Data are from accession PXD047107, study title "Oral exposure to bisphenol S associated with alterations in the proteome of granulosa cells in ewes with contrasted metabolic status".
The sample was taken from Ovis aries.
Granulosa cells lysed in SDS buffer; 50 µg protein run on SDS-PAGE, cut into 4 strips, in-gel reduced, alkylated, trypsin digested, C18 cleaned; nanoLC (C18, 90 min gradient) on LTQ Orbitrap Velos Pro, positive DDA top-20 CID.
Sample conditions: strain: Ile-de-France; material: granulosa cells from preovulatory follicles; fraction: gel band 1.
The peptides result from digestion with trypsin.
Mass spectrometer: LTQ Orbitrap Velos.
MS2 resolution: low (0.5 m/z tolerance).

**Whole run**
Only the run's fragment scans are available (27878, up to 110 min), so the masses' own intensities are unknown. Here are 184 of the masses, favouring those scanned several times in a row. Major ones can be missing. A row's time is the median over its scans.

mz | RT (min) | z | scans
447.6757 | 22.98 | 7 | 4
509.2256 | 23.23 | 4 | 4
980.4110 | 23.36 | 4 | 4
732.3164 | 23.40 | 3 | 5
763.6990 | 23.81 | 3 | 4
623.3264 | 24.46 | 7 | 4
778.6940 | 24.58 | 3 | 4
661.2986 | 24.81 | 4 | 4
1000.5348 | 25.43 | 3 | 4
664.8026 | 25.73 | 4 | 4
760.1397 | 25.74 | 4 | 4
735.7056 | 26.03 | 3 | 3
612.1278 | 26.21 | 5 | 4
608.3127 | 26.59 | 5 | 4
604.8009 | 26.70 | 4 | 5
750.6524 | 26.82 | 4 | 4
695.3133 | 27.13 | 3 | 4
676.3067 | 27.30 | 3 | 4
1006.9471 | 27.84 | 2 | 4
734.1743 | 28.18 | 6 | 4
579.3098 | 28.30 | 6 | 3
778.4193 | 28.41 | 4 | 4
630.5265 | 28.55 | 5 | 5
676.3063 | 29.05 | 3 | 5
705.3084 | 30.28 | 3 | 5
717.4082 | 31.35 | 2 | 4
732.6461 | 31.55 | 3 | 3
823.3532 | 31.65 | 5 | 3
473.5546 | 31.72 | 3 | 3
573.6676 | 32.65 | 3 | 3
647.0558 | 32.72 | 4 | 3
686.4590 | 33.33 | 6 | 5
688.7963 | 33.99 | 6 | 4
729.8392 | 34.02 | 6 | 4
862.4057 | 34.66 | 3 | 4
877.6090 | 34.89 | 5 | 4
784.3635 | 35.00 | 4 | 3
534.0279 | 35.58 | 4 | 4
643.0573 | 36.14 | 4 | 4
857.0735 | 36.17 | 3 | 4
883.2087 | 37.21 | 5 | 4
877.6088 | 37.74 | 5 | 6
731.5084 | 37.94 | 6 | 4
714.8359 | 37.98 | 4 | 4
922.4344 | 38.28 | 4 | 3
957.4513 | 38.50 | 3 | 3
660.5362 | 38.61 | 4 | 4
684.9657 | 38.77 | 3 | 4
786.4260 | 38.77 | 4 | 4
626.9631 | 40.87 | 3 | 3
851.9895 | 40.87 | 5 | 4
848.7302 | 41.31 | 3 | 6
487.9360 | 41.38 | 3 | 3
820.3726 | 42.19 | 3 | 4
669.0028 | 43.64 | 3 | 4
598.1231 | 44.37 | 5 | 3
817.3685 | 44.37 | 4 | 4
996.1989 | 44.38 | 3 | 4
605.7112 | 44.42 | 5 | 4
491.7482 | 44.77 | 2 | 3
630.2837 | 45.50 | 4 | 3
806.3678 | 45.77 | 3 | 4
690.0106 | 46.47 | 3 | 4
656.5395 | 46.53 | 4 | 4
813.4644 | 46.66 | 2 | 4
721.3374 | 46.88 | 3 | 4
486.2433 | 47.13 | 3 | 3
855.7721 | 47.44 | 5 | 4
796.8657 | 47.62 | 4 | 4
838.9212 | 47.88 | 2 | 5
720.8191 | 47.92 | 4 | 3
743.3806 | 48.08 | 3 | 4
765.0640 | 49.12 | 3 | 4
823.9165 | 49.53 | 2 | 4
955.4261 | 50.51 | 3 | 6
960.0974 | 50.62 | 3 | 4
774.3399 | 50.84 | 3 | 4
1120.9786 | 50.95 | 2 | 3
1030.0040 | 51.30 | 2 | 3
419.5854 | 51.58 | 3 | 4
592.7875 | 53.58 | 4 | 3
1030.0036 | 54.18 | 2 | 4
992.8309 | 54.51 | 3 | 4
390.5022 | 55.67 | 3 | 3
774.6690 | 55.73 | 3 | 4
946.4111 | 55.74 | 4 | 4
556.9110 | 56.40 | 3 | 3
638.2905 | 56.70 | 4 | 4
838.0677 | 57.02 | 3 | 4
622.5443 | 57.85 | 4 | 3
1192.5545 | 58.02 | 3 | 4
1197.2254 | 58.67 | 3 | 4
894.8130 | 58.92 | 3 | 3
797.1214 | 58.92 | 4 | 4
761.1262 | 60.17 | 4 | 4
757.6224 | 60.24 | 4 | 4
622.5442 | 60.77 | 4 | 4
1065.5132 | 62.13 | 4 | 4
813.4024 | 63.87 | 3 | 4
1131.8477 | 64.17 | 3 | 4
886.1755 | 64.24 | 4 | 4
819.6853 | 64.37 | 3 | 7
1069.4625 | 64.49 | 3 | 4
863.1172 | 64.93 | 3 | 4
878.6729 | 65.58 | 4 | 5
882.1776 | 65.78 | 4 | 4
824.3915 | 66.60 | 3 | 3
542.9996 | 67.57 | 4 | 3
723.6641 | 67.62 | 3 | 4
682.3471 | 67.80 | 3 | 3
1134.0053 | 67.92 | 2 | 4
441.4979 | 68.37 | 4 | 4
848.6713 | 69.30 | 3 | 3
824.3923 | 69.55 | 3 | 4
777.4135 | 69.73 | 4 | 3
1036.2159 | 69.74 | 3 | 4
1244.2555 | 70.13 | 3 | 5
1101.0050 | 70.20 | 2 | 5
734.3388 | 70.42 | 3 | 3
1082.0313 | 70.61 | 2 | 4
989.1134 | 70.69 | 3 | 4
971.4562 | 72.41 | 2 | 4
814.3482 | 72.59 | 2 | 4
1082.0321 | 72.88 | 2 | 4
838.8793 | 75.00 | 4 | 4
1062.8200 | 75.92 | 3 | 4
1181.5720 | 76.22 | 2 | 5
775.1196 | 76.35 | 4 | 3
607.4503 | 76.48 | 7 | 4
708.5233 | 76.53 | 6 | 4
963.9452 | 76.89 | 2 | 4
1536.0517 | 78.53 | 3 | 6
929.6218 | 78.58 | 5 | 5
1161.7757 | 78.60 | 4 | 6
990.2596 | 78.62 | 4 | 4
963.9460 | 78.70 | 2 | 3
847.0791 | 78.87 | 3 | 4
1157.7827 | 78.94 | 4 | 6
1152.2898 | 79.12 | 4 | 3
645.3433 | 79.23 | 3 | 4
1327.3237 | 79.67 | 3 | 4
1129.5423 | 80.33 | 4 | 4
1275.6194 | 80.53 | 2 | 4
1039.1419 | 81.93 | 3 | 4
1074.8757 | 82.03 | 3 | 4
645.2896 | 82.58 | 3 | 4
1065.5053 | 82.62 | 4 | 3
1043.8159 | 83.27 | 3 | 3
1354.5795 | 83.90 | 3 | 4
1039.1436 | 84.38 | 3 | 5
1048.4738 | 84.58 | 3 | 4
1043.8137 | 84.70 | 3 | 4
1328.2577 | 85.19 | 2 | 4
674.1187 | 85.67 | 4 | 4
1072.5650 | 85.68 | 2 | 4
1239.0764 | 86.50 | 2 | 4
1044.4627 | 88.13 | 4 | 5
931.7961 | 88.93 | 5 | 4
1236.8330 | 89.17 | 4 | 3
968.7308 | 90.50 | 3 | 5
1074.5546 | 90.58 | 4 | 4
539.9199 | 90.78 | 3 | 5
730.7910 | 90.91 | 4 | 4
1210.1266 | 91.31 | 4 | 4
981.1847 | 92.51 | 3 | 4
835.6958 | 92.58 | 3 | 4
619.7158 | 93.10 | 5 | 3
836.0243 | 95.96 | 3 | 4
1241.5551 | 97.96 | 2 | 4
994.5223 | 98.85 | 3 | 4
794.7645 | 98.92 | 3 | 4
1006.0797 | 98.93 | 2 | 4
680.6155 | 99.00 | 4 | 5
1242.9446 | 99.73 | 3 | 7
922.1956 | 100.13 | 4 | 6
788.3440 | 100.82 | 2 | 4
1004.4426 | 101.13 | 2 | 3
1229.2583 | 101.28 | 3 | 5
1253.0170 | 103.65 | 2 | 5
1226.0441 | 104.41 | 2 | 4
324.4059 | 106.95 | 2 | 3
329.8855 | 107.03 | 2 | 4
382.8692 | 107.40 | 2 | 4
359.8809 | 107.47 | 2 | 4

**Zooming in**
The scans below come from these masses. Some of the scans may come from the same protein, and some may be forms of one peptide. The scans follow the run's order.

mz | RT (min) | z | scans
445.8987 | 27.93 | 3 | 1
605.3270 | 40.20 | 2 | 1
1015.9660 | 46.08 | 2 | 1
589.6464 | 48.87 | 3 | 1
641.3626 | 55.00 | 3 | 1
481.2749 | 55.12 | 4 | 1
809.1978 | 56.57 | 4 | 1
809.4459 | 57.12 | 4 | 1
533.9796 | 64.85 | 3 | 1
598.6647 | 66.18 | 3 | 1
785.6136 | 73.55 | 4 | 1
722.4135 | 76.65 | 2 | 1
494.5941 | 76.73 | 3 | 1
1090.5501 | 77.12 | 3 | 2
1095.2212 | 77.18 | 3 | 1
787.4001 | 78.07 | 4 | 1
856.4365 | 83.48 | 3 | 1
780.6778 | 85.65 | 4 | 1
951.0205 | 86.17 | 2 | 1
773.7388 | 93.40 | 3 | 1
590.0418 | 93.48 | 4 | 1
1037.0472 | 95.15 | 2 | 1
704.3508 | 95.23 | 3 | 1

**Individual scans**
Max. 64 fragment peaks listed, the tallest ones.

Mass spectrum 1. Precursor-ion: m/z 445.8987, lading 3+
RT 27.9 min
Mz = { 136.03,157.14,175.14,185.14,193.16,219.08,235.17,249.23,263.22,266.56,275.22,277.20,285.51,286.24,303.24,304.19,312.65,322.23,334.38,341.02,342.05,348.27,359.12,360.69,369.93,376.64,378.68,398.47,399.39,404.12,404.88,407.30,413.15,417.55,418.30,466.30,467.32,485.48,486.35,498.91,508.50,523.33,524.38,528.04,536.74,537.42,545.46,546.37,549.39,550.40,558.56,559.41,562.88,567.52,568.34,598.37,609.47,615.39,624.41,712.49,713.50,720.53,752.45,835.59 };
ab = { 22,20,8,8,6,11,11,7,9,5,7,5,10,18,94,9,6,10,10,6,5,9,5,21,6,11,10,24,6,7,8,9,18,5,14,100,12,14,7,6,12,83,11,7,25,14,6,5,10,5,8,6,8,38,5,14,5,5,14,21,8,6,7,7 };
Top hit: AIHYLNTGYQR (99%)
Protein: Alpha-2-macroglobulin (JEQ12_014972, A0A836D4P6)
Assignments: 466.30: y3, 303.24: y2, 523.33: y4, 567.52: y9-H2O++, 398.47: b7-H2O++, 136.03: imm Y, 712.49: b6, 360.69: y6-H2O++, 157.14: a2 or y1-H2O, 286.24: y2-NH3, 598.37: b5, 624.41: y5, 524.38: y4 M+1, 322.23: b3, 407.30: b7++, 175.14: y1, 185.14: b2, 713.50: b6 M+1, 369.93: y6++, 312.65: y5++

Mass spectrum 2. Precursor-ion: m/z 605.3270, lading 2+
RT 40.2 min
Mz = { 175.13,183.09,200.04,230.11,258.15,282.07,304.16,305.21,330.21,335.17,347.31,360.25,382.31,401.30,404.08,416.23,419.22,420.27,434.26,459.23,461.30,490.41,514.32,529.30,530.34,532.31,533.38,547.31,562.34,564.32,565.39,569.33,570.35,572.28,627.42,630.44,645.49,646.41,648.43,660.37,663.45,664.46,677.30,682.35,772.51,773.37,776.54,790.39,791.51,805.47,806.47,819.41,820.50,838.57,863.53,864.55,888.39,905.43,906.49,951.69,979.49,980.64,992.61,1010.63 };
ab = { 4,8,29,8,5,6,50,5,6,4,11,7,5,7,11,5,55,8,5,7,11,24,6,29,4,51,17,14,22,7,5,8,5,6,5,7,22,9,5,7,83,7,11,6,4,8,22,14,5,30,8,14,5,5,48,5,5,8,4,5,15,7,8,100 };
Top hit: AQFSITTTNVK (99%)
Protein: Alpha-2-macroglobulin (JEQ12_014972, A0A836D4P6)
Assignments: 1010.63: y9, 663.45: y6, 863.53: y8, 200.04: b2, 529.30: b5-H2O, 645.49: y6-H2O, 776.54: y7, 562.34: y5, 547.31: b5, 347.31: b3, 461.30: y4, 183.09: b2-NH3, 992.61: y9-H2O, 360.25: y3, 664.46: y6 M+1, 630.44: b6-H2O, 330.21: b3-NH3, 434.26: b4, 864.55: y8 M+1, 648.43: b6, 416.23: b4-H2O

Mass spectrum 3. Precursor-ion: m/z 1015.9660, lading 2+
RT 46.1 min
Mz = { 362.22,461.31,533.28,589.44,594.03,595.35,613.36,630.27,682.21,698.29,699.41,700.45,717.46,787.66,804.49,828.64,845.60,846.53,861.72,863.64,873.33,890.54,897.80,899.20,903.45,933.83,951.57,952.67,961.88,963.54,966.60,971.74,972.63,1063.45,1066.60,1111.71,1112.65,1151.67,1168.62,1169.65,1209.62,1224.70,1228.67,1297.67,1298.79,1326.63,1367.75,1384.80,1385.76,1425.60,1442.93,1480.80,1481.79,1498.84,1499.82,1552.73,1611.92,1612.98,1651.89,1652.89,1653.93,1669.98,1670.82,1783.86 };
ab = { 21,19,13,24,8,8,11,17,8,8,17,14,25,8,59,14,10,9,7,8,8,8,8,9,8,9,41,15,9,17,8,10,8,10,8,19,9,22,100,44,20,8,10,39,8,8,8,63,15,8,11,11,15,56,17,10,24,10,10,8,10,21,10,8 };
Top hit: FSGQLNSEGC[Carbamidomethyl]FSQQVNTK (99%)
Protein: Alpha-2-macroglobulin (JEQ12_014972, A0A836D4P6)
Assignments: 1168.62: y10, 1384.80: y12, 804.49: y7, 1498.84: y13, 1169.65: y10 M+1, 951.57: y8, 1297.67: y11, 717.46: y6, 589.44: y5, 1611.92: y14, 1151.67: y10-NH3, 362.22: y3, 1209.62: b11-H2O, 1111.71: y9, 461.31: y4, 630.27: b6-NH3, 1499.82: y13 M+1, 699.41: y6-H2O, 1385.76: y12 M+1, 1481.79: y13-NH3, 952.67: y8 M+1, 533.28: b5, 1480.80: y13-H2O, 1651.89: b15-H2O, 1612.98: y14 M+1, 1063.45: b10-NH3, 845.60: b8-H2O, 1552.73: b14-H2O, 899.20: y16++, 1112.65: y9 M+1, 1425.60: b13-NH3, 1367.75: y12-NH3, 1652.89: b15-H2O M+1, 863.64: b8, 903.45: b9-NH3, 1298.79: y11 M+1, 1783.86: b16, 861.72: y15-H2O++

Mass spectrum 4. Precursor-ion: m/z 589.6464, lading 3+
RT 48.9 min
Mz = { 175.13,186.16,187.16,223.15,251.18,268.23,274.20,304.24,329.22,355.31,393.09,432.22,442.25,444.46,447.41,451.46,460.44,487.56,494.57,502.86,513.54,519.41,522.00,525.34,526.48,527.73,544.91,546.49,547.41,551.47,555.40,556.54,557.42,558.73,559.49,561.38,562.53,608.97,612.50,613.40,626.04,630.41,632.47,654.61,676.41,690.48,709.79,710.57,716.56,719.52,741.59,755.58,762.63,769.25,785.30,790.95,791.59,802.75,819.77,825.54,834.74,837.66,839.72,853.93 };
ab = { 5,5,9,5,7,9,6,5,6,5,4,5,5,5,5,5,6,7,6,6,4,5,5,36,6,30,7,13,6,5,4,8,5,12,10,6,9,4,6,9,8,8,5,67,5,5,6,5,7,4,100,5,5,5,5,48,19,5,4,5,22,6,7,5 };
Top hit: VSVC[Propionamide]GLYTYGKPVPGR (90%)
Protein: Alpha-2-macroglobulin (JEQ12_014972, A0A836D4P6)
Assignments: 741.59: y13++, 654.61: y12++, 790.95: y14++, 525.34: y5, 527.73: y14+++, 834.74: y15++, 268.23: b3-H2O, 187.16: b2, 630.41: b6, 526.48: y5 M+1, 329.22: y3, 175.13: y1

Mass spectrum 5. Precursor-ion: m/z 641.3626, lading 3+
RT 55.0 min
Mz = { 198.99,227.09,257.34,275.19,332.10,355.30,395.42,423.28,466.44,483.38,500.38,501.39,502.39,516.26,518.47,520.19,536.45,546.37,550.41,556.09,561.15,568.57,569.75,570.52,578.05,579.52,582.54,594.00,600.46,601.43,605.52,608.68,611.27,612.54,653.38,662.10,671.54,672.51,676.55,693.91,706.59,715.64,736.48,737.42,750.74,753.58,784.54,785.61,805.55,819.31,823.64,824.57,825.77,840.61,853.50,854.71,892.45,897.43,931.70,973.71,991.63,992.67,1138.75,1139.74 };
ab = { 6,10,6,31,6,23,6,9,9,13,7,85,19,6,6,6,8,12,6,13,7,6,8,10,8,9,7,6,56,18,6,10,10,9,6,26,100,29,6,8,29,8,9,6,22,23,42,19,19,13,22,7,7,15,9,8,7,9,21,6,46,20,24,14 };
Top hit: VSVHLEASPAFLAVPEKK (99%)
Protein: Alpha-2-macroglobulin (JEQ12_014972, A0A836D4P6)
Assignments: 671.54: y6, 501.39: y4, 600.46: y5, 991.63: b10, 784.54: y7, 275.19: y2, 672.51: y6 M+1, 662.10: b13++, 1138.75: b11, 750.74: y14++, 823.64: b8, 931.70: y8, 992.67: b10 M+1, 805.55: b8-H2O, 785.61: y7 M+1, 502.39: y4 M+1, 601.43: y5 M+1, 1139.74: b11 M+1, 819.31: y15++, 483.38: y4-H2O, 608.68: y17+++, 736.48: b7, 466.44: y8++, 423.28: b4, 579.52: y16+++, 569.75: b11++, 693.91: y13++, 536.45: b5, 582.54: y5-H2O, 257.34: y2-H2O, 594.00: y11++, 395.42: a4, 518.47: b5-H2O, 973.71: b10-H2O, 550.41: y10++

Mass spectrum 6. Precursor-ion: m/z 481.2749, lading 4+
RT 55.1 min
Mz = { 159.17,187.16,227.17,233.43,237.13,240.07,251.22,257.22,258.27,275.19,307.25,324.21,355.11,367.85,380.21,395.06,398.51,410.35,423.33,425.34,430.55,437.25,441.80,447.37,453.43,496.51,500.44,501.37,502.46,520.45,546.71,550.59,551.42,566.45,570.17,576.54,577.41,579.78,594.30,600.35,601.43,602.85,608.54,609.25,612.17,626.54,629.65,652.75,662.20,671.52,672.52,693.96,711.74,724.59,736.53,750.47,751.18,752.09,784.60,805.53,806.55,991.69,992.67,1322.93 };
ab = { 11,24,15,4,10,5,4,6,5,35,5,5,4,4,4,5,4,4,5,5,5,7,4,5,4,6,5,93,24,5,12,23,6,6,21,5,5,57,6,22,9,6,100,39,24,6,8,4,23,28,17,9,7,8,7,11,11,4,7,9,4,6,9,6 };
Same neutral mass as scan 5, in a different charge state and at about the same time. Shared peaks include that scan's y5, y6, y7, y10++, y13++, y14++, y16+++ and y17+++.
Top hit: VSVHLEASPAFLAVPEKK (99%)
Protein: Alpha-2-macroglobulin (JEQ12_014972, A0A836D4P6)
Assignments: 608.54: y17+++, 501.37: y4, 579.78: y16+++, 275.19: y2, 671.52: y6, 187.16: b2, 502.46: y4 M+1, 550.59: y10++, 662.20: b13++, 600.35: y5, 570.17: b11++, 546.71: y15+++, 750.47: y14++, 159.17: a2, 805.53: b8-H2O, 601.43: y5 M+1, 693.96: y13++, 629.65: y12++, 736.53: b7, 784.60: y7, 1322.93: b13, 626.54: b12++, 257.22: y2-H2O, 991.69: b10, 496.51: b10++, 423.33: b4, 806.55: b8-H2O M+1, 251.22: y4++

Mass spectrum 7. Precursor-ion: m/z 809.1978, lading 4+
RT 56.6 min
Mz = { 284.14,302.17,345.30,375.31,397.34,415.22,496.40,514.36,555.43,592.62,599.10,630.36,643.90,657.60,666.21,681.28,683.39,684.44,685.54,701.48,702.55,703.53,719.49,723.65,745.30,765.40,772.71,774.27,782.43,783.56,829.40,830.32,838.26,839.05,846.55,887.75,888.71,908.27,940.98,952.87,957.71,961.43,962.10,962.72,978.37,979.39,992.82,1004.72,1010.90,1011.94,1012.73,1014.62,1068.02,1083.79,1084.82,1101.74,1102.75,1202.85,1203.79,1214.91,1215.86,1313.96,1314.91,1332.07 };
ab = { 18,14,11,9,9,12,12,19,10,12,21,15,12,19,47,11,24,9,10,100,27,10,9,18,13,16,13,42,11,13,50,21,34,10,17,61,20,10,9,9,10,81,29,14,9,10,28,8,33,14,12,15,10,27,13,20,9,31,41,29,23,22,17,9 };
Top hit: TTVLVKNEESLVFVQTDKPIYKPEQTVK (99%)
Protein: Alpha-2-macroglobulin (JEQ12_014972, A0A836D4P6)
Assignments: 701.48: y6, 961.43: y16++, 887.75: y15++, 829.40: y7, 666.21: y11++, 774.27: y13++, 838.26: y14++, 1010.90: y17++, 1202.85: y10, 1214.91: b11, 992.82: y8, 702.55: y6 M+1, 1083.79: b10-H2O, 1215.86: b11 M+1, 1313.96: b12, 830.32: y7 M+1, 1101.74: b10, 514.36: b5, 657.60: b12++, 723.65: y12++, 1314.91: b12 M+1, 1014.62: b9, 302.17: b3, 1084.82: b10-H2O M+1, 415.22: b4 or y7++, 496.40: b5-H2O, 952.87: b17++, 940.98: y24+++, 1102.75: b10 M+1, 397.34: b4-H2O

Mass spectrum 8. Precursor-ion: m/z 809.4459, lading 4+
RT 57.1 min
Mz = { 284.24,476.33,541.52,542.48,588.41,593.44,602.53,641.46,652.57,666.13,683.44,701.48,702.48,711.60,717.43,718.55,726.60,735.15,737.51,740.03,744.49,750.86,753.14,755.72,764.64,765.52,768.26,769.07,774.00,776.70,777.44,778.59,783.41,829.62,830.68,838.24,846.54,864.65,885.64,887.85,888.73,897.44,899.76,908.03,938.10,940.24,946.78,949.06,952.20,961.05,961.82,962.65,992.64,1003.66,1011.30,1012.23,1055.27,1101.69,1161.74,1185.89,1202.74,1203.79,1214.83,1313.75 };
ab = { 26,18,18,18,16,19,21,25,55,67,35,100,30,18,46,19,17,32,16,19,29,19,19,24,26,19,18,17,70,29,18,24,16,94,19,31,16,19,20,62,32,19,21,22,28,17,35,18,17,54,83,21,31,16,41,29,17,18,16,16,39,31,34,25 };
Top hit: TTVLVKNEESLVFVQTDKPIYKPEQTVK via the M+1 peak (75%); TTVLVKNEESLVFVQ[Deamidated]TDKPIYKPEQTVK (10%)
Protein: Alpha-2-macroglobulin (JEQ12_014972, A0A836D4P6)
Assignments for the leading candidate: 701.48: y6, 829.62: y7, 774.00: y13++, 666.13: y11++, 887.85: y15++, 961.05: y16++, 1202.74: y10, 683.44: y6-H2O, 1214.83: b11, 992.64: y8, 838.24: y14++, 1203.79: y10 M+1, 702.48: y6 M+1, 284.24: b3-H2O, 1313.75: b12, 885.64: b8, 830.68: y7 M+1, 1101.69: b10

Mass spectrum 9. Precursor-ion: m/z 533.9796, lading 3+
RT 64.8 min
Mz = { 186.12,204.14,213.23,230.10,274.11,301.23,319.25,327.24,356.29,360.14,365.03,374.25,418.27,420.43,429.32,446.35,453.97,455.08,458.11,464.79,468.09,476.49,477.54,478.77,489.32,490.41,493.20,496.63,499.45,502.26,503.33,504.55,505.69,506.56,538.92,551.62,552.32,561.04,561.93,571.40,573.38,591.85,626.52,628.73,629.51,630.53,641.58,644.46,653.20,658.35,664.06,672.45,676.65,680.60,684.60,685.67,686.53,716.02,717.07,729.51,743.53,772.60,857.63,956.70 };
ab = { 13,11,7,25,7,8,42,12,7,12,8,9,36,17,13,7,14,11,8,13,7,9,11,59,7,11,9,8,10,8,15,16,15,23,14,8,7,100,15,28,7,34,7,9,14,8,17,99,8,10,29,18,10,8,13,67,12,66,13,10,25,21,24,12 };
Top hit: RGIPFTGQVLLVDGK (99%)
Protein: Alpha-2-macroglobulin (JEQ12_014972, A0A836D4P6)
Assignments: 644.46: y6, 478.77: b9++, 319.25: y3, 418.27: y4, 591.85: b11++, 571.40: b5, 743.53: y7, 857.63: b8, 672.45: b6, 641.58: b12++, 420.43: b8-H2O++, 186.12: a2 or y2-H2O, 464.79: y9++, 429.32: b8++, 327.24: b3, 956.70: b9, 204.14: y2, 729.51: b7, 301.23: y3-H2O, 356.29: b7-H2O++, 626.52: y6-H2O

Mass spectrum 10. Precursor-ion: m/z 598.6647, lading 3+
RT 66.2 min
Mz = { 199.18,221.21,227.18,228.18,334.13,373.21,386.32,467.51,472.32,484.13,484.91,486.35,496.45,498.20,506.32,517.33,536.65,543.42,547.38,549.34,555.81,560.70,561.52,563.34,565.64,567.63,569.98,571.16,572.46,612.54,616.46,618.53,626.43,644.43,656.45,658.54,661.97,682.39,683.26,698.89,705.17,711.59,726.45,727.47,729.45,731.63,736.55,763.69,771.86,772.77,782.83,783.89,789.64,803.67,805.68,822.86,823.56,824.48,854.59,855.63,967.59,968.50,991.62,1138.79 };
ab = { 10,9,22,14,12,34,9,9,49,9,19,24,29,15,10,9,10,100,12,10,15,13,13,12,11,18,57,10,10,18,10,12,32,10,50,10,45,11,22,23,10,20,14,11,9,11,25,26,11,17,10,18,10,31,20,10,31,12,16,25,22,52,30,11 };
Compared with scan 5, the neutral mass is about 128.09 Da lighter. Recurring here: that scan's b7, b8, b10, b11, b11++ and b13++. Moved by the same mass: scan 5's y4 to 373.21 (y3 here), y5 to 472.32 (y4 here), y6 to 543.42 (y5 here), y7 to 656.45 (y6 here), y8 to 803.67 (y7 here).
Top hit: VSVHLEASPAFLAVPEK (99%)
Protein: Alpha-2-macroglobulin (JEQ12_014972, A0A836D4P6)
Assignments: 543.42: y5, 569.98: b11++, 656.45: y6, 472.32: y4, 661.97: b13++, 373.21: y3, 626.43: b12++, 823.56: b8, 803.67: y7, 991.62: b10, 496.45: b10++, 736.55: b7, 486.35: y9++, 711.59: b14++, 1138.79: b11, 565.64: y11++

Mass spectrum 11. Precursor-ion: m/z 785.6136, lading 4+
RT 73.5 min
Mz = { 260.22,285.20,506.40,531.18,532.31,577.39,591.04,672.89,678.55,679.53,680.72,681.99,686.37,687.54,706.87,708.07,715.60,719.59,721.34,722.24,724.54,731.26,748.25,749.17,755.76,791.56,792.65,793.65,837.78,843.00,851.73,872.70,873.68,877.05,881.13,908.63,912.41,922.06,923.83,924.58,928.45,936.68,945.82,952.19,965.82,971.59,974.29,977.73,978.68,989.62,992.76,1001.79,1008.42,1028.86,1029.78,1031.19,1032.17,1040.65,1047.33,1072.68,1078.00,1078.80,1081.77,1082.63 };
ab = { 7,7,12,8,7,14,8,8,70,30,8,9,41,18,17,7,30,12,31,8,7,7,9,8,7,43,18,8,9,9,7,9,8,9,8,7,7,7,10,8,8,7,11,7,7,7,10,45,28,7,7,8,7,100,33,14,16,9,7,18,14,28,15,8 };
Top hit: HFDGSYSTFGEHHGNSEGNTWLTAFVLK via the M+1 peak (50%); HFDGSYSTFGEHHGN[Deamidated]SEGNTWLTAFVLK (45%)
The extra dalton could be deamidation or an isotope peak.
Protein: Alpha-2-macroglobulin (JEQ12_014972, A0A836D4P6)
Assignments for the leading candidate: 678.55: y6, 977.73: y8, 791.56: y7, 721.34: b20+++, 679.53: y6 M+1, 978.68: y8 M+1, 1078.80: y9, 1072.68: b20-H2O++, 792.65: y7 M+1, 1081.77: b20++, 1031.19: b19++, 577.39: y5, 506.40: y4, 945.82: b17++, 974.29: b18++, 837.78: b15++, 881.13: b16++, 285.20: b2, 260.22: y2

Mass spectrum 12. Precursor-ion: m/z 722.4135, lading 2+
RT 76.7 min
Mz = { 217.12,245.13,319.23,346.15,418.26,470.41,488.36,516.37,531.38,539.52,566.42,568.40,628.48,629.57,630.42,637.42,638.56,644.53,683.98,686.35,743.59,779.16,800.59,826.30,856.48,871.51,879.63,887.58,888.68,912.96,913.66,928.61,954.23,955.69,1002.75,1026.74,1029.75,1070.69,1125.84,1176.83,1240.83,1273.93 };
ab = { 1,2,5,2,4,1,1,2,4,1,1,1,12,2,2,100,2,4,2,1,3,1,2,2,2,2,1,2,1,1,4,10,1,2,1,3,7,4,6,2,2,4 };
Compared with scan 9, this peptide measures about 156.10 Da lighter. Shared peaks include that scan's y3, y4, y6 and y7. Moved by the same mass: that scan's b9 to 800.59 (b8 here).
Top hit: GIPFTGQVLLVDGK (99%)
Protein: Alpha-2-macroglobulin (JEQ12_014972, A0A836D4P6)
Assignments: 637.42: y12++, 628.48: y12-H2O++, 928.61: y9, 1029.75: y10, 1125.84: b11, 319.23: y3, 1273.93: y12, 531.38: y5, 644.53: y6, 913.66: b9, 418.26: y4, 743.59: y7, 1026.74: b10, 1240.83: b12, 800.59: b8

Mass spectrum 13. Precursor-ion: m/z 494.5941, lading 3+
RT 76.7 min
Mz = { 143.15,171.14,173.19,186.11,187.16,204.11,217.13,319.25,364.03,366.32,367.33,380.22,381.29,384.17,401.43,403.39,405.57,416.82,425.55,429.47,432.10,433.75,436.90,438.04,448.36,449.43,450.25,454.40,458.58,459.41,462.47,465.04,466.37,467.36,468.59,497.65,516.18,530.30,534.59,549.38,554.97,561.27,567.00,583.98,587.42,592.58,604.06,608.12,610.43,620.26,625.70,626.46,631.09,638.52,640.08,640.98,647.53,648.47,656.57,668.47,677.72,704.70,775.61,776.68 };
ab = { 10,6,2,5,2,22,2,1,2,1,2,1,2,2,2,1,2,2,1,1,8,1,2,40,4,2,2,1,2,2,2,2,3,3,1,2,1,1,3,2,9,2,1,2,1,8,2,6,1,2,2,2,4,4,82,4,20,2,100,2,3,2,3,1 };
Top hit: none found

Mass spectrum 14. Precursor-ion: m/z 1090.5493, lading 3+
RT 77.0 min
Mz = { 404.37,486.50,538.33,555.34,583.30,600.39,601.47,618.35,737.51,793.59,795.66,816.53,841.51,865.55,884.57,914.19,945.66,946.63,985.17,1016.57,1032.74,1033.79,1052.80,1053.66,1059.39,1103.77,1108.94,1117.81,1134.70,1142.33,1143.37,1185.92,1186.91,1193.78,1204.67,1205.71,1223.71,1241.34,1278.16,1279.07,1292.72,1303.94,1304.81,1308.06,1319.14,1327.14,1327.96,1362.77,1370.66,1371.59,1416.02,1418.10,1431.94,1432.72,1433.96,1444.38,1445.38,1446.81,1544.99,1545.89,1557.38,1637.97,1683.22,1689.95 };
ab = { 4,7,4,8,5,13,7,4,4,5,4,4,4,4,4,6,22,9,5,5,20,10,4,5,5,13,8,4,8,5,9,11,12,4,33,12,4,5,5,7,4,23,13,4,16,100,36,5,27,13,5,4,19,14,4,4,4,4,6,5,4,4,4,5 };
Top hit: VGLNFSPGQSFPASQAHLQVTASPESLC[Carbamidomethyl]ALR (99%)
Protein: Alpha-2-macroglobulin (JEQ12_014972, A0A836D4P6)
Assignments: 1327.14: y25++, 1204.67: y11, 1370.66: y26++, 1303.94: y12, 945.66: y8, 1032.74: y9, 1431.94: y13, 1304.81: y12 M+1, 1103.77: y10, 1205.71: y11 M+1, 1185.92: y22++, 946.63: y8 M+1, 1134.70: b11, 1544.99: y14, 1545.89: y14 M+1, 1142.33: y21++, 1557.38: y29++, 1117.81: b11-NH3

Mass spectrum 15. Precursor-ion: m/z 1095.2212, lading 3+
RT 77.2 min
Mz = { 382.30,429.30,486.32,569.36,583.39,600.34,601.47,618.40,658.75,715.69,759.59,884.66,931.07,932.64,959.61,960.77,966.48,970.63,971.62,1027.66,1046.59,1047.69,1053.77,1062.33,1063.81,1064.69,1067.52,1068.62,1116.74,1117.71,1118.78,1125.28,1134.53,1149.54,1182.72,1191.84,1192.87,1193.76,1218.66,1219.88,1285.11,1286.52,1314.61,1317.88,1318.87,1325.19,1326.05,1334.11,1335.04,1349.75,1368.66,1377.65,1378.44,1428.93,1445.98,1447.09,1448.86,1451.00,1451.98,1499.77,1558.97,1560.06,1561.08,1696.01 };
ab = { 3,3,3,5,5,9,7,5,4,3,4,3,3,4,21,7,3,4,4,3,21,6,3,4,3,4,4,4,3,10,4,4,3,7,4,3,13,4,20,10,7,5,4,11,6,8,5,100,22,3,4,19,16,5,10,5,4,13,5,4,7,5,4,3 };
Relative to scan 14, the neutral mass is about 14.02 Da heavier. Shared peaks include that scan's b11. Moved by the same mass: scan 14's y8 to 959.61, y9 to 1046.59, y10 to 1117.71, y11 to 1218.66, y12 to 1317.88.
Top hit: VGLNFSPGQSFPASQAHLQVTASPE[Methyl]SLC[Carbamidomethyl]ALR (75%); VGLNFSPGQSFPASQAHLQVTASPESLC[Carbamidomethyl]ALR[Methyl] (5%)
The site of the modification is ambiguous.
Protein: Alpha-2-macroglobulin (JEQ12_014972, A0A836D4P6), if the peptide is right
Assignments for the leading candidate: 1334.11: y25++, 959.61: y8, 1046.59: y9, 1218.66: y11, 1377.65: y26++, 1451.00: y27++, 1192.87: y22++, 1317.88: y12, 1445.98: y13, 1117.71: y10, 600.34: b6-H2O, 960.77: y8 M+1, 1558.97: y14, 1318.87: y12 M+1, 1047.69: y9 M+1, 1560.06: y14 M+1, 618.40: b6, 1428.93: y13-NH3, 1447.09: y13 M+1, 1118.78: y10 M+1, 970.63: b10-NH3, 759.59: b15++, 1116.74: b11-H2O, 1134.53: b11, 1696.01: y15, 715.69: b7

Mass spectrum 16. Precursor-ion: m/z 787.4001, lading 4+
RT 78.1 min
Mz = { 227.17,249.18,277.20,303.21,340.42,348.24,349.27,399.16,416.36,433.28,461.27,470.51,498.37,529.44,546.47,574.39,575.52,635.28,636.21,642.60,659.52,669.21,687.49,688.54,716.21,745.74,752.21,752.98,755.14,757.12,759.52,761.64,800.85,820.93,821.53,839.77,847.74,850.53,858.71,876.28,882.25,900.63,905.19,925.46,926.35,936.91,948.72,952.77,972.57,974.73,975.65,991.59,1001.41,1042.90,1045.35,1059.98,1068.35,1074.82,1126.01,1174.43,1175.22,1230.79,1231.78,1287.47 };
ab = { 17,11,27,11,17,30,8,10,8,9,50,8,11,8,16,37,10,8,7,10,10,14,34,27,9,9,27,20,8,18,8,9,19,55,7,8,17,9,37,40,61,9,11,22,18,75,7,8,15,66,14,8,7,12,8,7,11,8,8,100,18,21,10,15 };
Top hit: LLIYAILPDGEVVGDSARYEAEHC[Carbamidomethyl]LTNK (99%)
Protein: Alpha-2-macroglobulin (JEQ12_014972, A0A836D4P6)
Assignments: 1174.43: y21++, 936.91: y25+++, 882.25: y24+++, 820.93: y22+++, 876.28: y15++, 574.39: b5, 858.71: y23+++, 687.49: b6, 925.46: y16++, 1230.79: y22++, 847.74: y14++, 227.17: b2, 340.42: b3, 972.57: y8, 1287.47: y23++, 1068.35: y19++, 575.52: b5 M+1, 659.52: a6, 1126.01: y20++, 635.28: y5

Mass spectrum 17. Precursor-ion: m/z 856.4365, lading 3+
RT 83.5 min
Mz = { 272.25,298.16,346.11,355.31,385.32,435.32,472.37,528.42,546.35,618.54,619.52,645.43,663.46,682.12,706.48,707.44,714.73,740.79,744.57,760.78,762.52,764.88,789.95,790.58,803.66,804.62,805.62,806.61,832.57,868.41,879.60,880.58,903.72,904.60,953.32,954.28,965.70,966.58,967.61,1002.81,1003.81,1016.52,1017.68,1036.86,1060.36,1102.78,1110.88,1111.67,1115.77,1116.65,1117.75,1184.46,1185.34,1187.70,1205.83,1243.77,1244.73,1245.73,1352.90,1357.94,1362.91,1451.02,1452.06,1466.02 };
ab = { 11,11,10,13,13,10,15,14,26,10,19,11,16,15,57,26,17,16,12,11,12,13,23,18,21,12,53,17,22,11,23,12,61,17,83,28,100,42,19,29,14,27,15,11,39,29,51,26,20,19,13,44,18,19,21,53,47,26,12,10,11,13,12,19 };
Top hit: SLFTDVVAEKDLFHC[Carbamidomethyl]VSFSLPR (99%)
Protein: Alpha-2-macroglobulin (JEQ12_014972, A0A836D4P6)
Assignments: 965.70: y8, 953.32: y16++, 903.72: y15++, 706.48: y6, 805.62: y7, 1110.88: y19++, 1184.46: y20++, 966.58: y8 M+1, 1060.36: y18++, 1102.78: y9, 1002.81: y17++, 707.44: y6 M+1, 789.95: y20+++, 803.66: y13++, 1205.83: b11, 1466.02: b13, 619.52: y5, 806.61: y7 M+1, 663.46: b6, 472.37: y4, 682.12: y11++, 385.32: y3, 744.57: b7-H2O, 762.52: b7, 868.41: y14++, 272.25: y2, 1362.91: y11

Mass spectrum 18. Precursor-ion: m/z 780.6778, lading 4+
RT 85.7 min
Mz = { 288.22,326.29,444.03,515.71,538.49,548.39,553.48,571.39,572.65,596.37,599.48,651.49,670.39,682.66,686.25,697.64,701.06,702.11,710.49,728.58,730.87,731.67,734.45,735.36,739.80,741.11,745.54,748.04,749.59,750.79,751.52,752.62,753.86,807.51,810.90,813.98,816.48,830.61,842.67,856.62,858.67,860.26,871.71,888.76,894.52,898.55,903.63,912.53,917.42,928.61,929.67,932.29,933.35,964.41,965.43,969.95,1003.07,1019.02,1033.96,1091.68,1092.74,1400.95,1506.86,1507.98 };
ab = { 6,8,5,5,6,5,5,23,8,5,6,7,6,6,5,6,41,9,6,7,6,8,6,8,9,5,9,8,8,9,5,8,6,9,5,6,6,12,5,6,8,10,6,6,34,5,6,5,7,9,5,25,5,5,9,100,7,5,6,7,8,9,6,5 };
Top hit: IVLLNESFHPLNELVPLVYIEDPKGNR via the M+1 peak (55%); IVLLNESFHPLNELVPLVYIEDPKGN[Deamidated]R (30%); IVLLNESFHPLN[Deamidated]ELVPLVYIEDPKGNR (15%)
The extra dalton could be deamidation or an isotope peak.
Protein: Alpha-2-macroglobulin (JEQ12_014972, A0A836D4P6)
Assignments for the leading candidate: 969.95: y25+++, 701.06: y12++, 894.52: y23+++, 932.29: y24+++, 571.39: y5, 860.26: b15++, 1400.95: y12, 965.43: b17++, 750.79: y13++, 928.61: y8, 752.62: b7-NH3, 326.29: b3, 1091.68: y9, 871.71: y15++, 682.66: b6, 1506.86: b13, 929.67: y8 M+1, 1507.98: b13 M+1, 553.48: b5, 898.55: b8-H2O, 751.52: b7-H2O

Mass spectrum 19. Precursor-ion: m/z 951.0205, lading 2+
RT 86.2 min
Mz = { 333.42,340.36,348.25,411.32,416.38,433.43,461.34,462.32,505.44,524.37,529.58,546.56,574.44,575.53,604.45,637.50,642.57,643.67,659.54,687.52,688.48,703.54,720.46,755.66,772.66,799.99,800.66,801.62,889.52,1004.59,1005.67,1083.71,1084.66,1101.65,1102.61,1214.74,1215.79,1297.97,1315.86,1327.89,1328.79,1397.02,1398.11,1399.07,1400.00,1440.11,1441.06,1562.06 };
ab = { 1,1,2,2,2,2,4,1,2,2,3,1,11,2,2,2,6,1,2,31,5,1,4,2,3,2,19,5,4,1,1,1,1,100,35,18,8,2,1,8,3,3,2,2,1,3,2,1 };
Against scan 16, the neutral mass is about 1245.54 Da lighter. Recurring here: that scan's b3, b5 and b6.
Top hit: LLIYAILPDGEVVGDSAR (99%)
Protein: Alpha-2-macroglobulin (JEQ12_014972, A0A836D4P6)
Assignments: 1101.65: y11, 1102.61: y11 M+1, 687.52: b6, 800.66: b7, 1214.74: y12, 574.44: b5, 1327.89: y13, 1215.79: y12 M+1, 801.62: b7 M+1, 688.48: b6 M+1, 889.52: y9, 772.66: a7, 1328.79: y13 M+1, 1397.02: b13, 604.45: y6, 575.53: b5 M+1, 505.44: y5, 1398.11: b13 M+1, 340.36: b3, 703.54: y7

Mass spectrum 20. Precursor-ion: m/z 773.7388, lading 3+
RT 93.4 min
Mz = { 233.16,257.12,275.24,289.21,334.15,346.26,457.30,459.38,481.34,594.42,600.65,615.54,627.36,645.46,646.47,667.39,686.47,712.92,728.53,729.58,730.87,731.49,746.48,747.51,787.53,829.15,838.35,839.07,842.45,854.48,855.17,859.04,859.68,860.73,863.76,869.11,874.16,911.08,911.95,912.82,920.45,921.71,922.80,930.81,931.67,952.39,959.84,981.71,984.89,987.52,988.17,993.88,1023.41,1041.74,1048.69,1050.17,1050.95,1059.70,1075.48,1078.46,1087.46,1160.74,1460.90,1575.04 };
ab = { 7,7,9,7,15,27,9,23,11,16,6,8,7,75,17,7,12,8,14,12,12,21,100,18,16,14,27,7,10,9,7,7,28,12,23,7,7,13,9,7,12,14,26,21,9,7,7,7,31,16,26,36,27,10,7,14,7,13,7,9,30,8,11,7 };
Top hit: GYIFIDEAHITEALTWLAQK (99%)
Protein: Alpha-2-macroglobulin (JEQ12_014972, A0A836D4P6)
Assignments: 746.48: y6, 645.46: y5, 993.88: y17++, 984.89: y17-H2O++, 1087.46: b19++, 859.68: y7, 346.26: y3, 1023.41: b18++, 838.35: b7 or b15++, 863.76: y15++, 459.38: y4, 930.81: y8 or b16++, 747.51: y6 M+1, 646.47: y5 M+1, 787.53: b14++, 594.42: b5, 987.52: b17++, 334.15: b3, 829.15: b15-H2O++, 1050.17: y18++, 728.53: y6-H2O, 911.08: y16-H2O++, 1059.70: y9, 686.47: b12-H2O++, 730.87: b13++, 860.73: y7 M+1, 920.45: y16++, 481.34: b4, 1460.90: b13, 275.24: y2, 854.48: y15-H2O++, 1160.74: y10, 627.36: y5-H2O

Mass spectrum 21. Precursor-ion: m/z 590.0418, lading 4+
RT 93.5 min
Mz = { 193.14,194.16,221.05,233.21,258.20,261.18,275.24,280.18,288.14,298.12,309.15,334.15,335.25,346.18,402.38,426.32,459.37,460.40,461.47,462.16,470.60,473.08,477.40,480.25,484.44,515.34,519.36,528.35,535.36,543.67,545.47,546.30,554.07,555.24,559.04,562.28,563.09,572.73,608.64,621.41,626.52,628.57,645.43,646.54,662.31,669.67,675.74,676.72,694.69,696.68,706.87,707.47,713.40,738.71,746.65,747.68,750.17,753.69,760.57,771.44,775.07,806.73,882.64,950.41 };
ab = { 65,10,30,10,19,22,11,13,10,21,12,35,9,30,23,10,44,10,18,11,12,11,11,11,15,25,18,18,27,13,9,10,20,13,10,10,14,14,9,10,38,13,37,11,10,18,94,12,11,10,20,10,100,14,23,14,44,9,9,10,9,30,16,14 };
Against scan 20, this peptide measures about 37.94 Da heavier. The peaks in common include that scan's b3, y2, y3, y4 and y5. Moved by the same mass, divided by the ion's charge: scan 20's b13++ to 750.17, b14++ to 806.73, y15++ to 882.64.
Top hit: GYIFIDEAHITEALTWLAQK with a calcium ion in place of two protons (+37.947 Da); the site is not settled (90%)
Protein: Alpha-2-macroglobulin (JEQ12_014972, A0A836D4P6)
Assignments: 713.40: y18+++, 675.74: y17+++, 193.14: a2, 750.17: b13++, 459.37: y4, 626.52: y16+++, 645.43: y5, 334.15: b3, 346.18: y3, 806.73: b14++, 221.05: b2, 258.20: y2-NH3, 882.64: y15++, 950.41: b16++, 646.54: y5 M+1, 275.24: y2, 460.40: y4 M+1

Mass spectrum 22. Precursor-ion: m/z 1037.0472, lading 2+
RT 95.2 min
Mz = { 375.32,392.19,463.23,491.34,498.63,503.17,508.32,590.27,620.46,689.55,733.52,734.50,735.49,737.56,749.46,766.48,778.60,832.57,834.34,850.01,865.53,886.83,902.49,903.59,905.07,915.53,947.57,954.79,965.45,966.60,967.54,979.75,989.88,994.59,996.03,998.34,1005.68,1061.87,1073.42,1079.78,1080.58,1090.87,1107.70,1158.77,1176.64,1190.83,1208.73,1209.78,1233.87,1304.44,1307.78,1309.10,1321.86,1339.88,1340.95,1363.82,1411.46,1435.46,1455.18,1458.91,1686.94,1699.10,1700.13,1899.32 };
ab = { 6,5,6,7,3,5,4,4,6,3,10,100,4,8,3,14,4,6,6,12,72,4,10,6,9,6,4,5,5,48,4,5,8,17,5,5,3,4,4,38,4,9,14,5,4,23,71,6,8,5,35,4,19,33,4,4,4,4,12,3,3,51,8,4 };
Top hit: VFQPFFVELTMPYSVIR (99%)
Protein: Alpha-2-macroglobulin (JEQ12_014972, A0A836D4P6)
Assignments: 734.50: y6, 865.53: y7 or b7, 1208.73: y10, 1699.10: y14, 966.60: y8, 1079.78: y9, 1307.78: y11, 1339.88: b11, 1190.83: b10-H2O or y10-H2O, 1321.86: b11-H2O, 994.59: b8, 1107.70: b9, 766.48: b6, 850.01: y14++, 905.07: y15-H2O++, 1700.13: y14 M+1, 620.46: y5-NH3, 1209.78: y10 M+1, 375.32: b3, 1080.58: y9 M+1, 1340.95: b11 M+1, 735.49: y6 M+1, 967.54: y8 M+1, 1686.94: b14, 749.46: b6-NH3

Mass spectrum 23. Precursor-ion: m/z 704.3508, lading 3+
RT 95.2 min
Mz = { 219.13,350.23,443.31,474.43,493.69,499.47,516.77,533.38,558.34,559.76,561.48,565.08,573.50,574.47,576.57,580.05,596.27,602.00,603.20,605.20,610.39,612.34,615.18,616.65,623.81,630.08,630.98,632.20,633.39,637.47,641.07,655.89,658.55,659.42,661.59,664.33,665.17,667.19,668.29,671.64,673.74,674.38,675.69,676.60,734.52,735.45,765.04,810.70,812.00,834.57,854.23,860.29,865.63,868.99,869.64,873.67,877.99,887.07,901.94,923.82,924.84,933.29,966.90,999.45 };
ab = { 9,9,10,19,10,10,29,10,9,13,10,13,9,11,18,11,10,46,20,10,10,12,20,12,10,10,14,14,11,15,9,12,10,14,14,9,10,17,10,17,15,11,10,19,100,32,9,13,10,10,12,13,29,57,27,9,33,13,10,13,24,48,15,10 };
Top hit: VFQPFFVELTMPYSVIR + a calcium ion in place of two protons (+37.947 Da) (site open) (90%)
Protein: Alpha-2-macroglobulin (JEQ12_014972, A0A836D4P6)
Assignments: 734.52: y6, 868.99: y14++, 933.29: y15++, 735.45: y6 M+1, 516.77: b8++, 865.63: y7 or b7, 474.43: y4, 637.47: y5, 673.74: y11++, 573.50: b9++

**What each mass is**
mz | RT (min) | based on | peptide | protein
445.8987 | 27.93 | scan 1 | AIHYLNTGYQR | Alpha-2-macroglobulin (A0A836D4P6)
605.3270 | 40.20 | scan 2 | AQFSITTTNVK | Alpha-2-macroglobulin (A0A836D4P6)
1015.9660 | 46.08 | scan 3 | FSGQLNSEGC[Carbamidomethyl]FSQQVNTK | Alpha-2-macroglobulin (A0A836D4P6)
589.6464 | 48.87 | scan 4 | VSVC[Propionamide]GLYTYGKPVPGR | Alpha-2-macroglobulin (A0A836D4P6)
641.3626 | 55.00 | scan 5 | VSVHLEASPAFLAVPEKK | Alpha-2-macroglobulin (A0A836D4P6)
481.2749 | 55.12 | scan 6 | VSVHLEASPAFLAVPEKK | Alpha-2-macroglobulin (A0A836D4P6)
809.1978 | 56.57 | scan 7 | TTVLVKNEESLVFVQTDKPIYKPEQTVK | Alpha-2-macroglobulin (A0A836D4P6)
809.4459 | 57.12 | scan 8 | TTVLVKNEESLVFVQTDKPIYKPEQTVK via the M+1 peak (modification uncertain) | Alpha-2-macroglobulin (A0A836D4P6)
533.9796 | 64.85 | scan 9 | RGIPFTGQVLLVDGK | Alpha-2-macroglobulin (A0A836D4P6)
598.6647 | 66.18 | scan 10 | VSVHLEASPAFLAVPEK | Alpha-2-macroglobulin (A0A836D4P6)
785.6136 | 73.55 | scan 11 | HFDGSYSTFGEHHGNSEGNTWLTAFVLK via the M+1 peak (uncertain) | Alpha-2-macroglobulin (A0A836D4P6)
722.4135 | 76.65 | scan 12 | GIPFTGQVLLVDGK | Alpha-2-macroglobulin (A0A836D4P6)
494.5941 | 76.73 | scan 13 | unknown | -
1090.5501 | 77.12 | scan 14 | VGLNFSPGQSFPASQAHLQVTASPESLC[Carbamidomethyl]ALR | Alpha-2-macroglobulin (A0A836D4P6)
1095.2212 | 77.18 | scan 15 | VGLNFSPGQSFPASQAHLQVTASPE[Methyl]SLC[Carbamidomethyl]ALR (uncertain) | Alpha-2-macroglobulin (A0A836D4P6), if the peptide is right
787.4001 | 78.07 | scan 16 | LLIYAILPDGEVVGDSARYEAEHC[Carbamidomethyl]LTNK | Alpha-2-macroglobulin (A0A836D4P6)
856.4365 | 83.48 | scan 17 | SLFTDVVAEKDLFHC[Carbamidomethyl]VSFSLPR | Alpha-2-macroglobulin (A0A836D4P6)
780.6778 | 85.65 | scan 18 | IVLLNESFHPLNELVPLVYIEDPKGNR via the M+1 peak (uncertain) | Alpha-2-macroglobulin (A0A836D4P6)
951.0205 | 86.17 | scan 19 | LLIYAILPDGEVVGDSAR | Alpha-2-macroglobulin (A0A836D4P6)
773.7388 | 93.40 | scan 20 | GYIFIDEAHITEALTWLAQK | Alpha-2-macroglobulin (A0A836D4P6)
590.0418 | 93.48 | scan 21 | GYIFIDEAHITEALTWLAQK plus a calcium ion in place of two protons (+37.947 Da), site not determined | Alpha-2-macroglobulin (A0A836D4P6)
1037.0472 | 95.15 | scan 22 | VFQPFFVELTMPYSVIR | Alpha-2-macroglobulin (A0A836D4P6)
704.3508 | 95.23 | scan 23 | VFQPFFVELTMPYSVIR and a calcium ion in place of two protons (+37.947 Da), position not fixed by the fragments | Alpha-2-macroglobulin (A0A836D4P6)

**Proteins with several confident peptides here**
- Scans 1, 2, 3, 4, 5, 6, 7, 8, 9, 10, 11, 12, 14, 16, 17, 18, 19, 20, 21, 22 and 23: 17 peptides of Alpha-2-macroglobulin (JEQ12_014972, A0A836D4P6). These scans cover residues 72-93, 118-145, 148-174, 248-263, 290-307, 361-375, 405-415, 540-598, 796-812, 832-849, 1012-1022, 1028-1055 and 1062-1081 of its 1693 residues. Scan 15 may belong here too.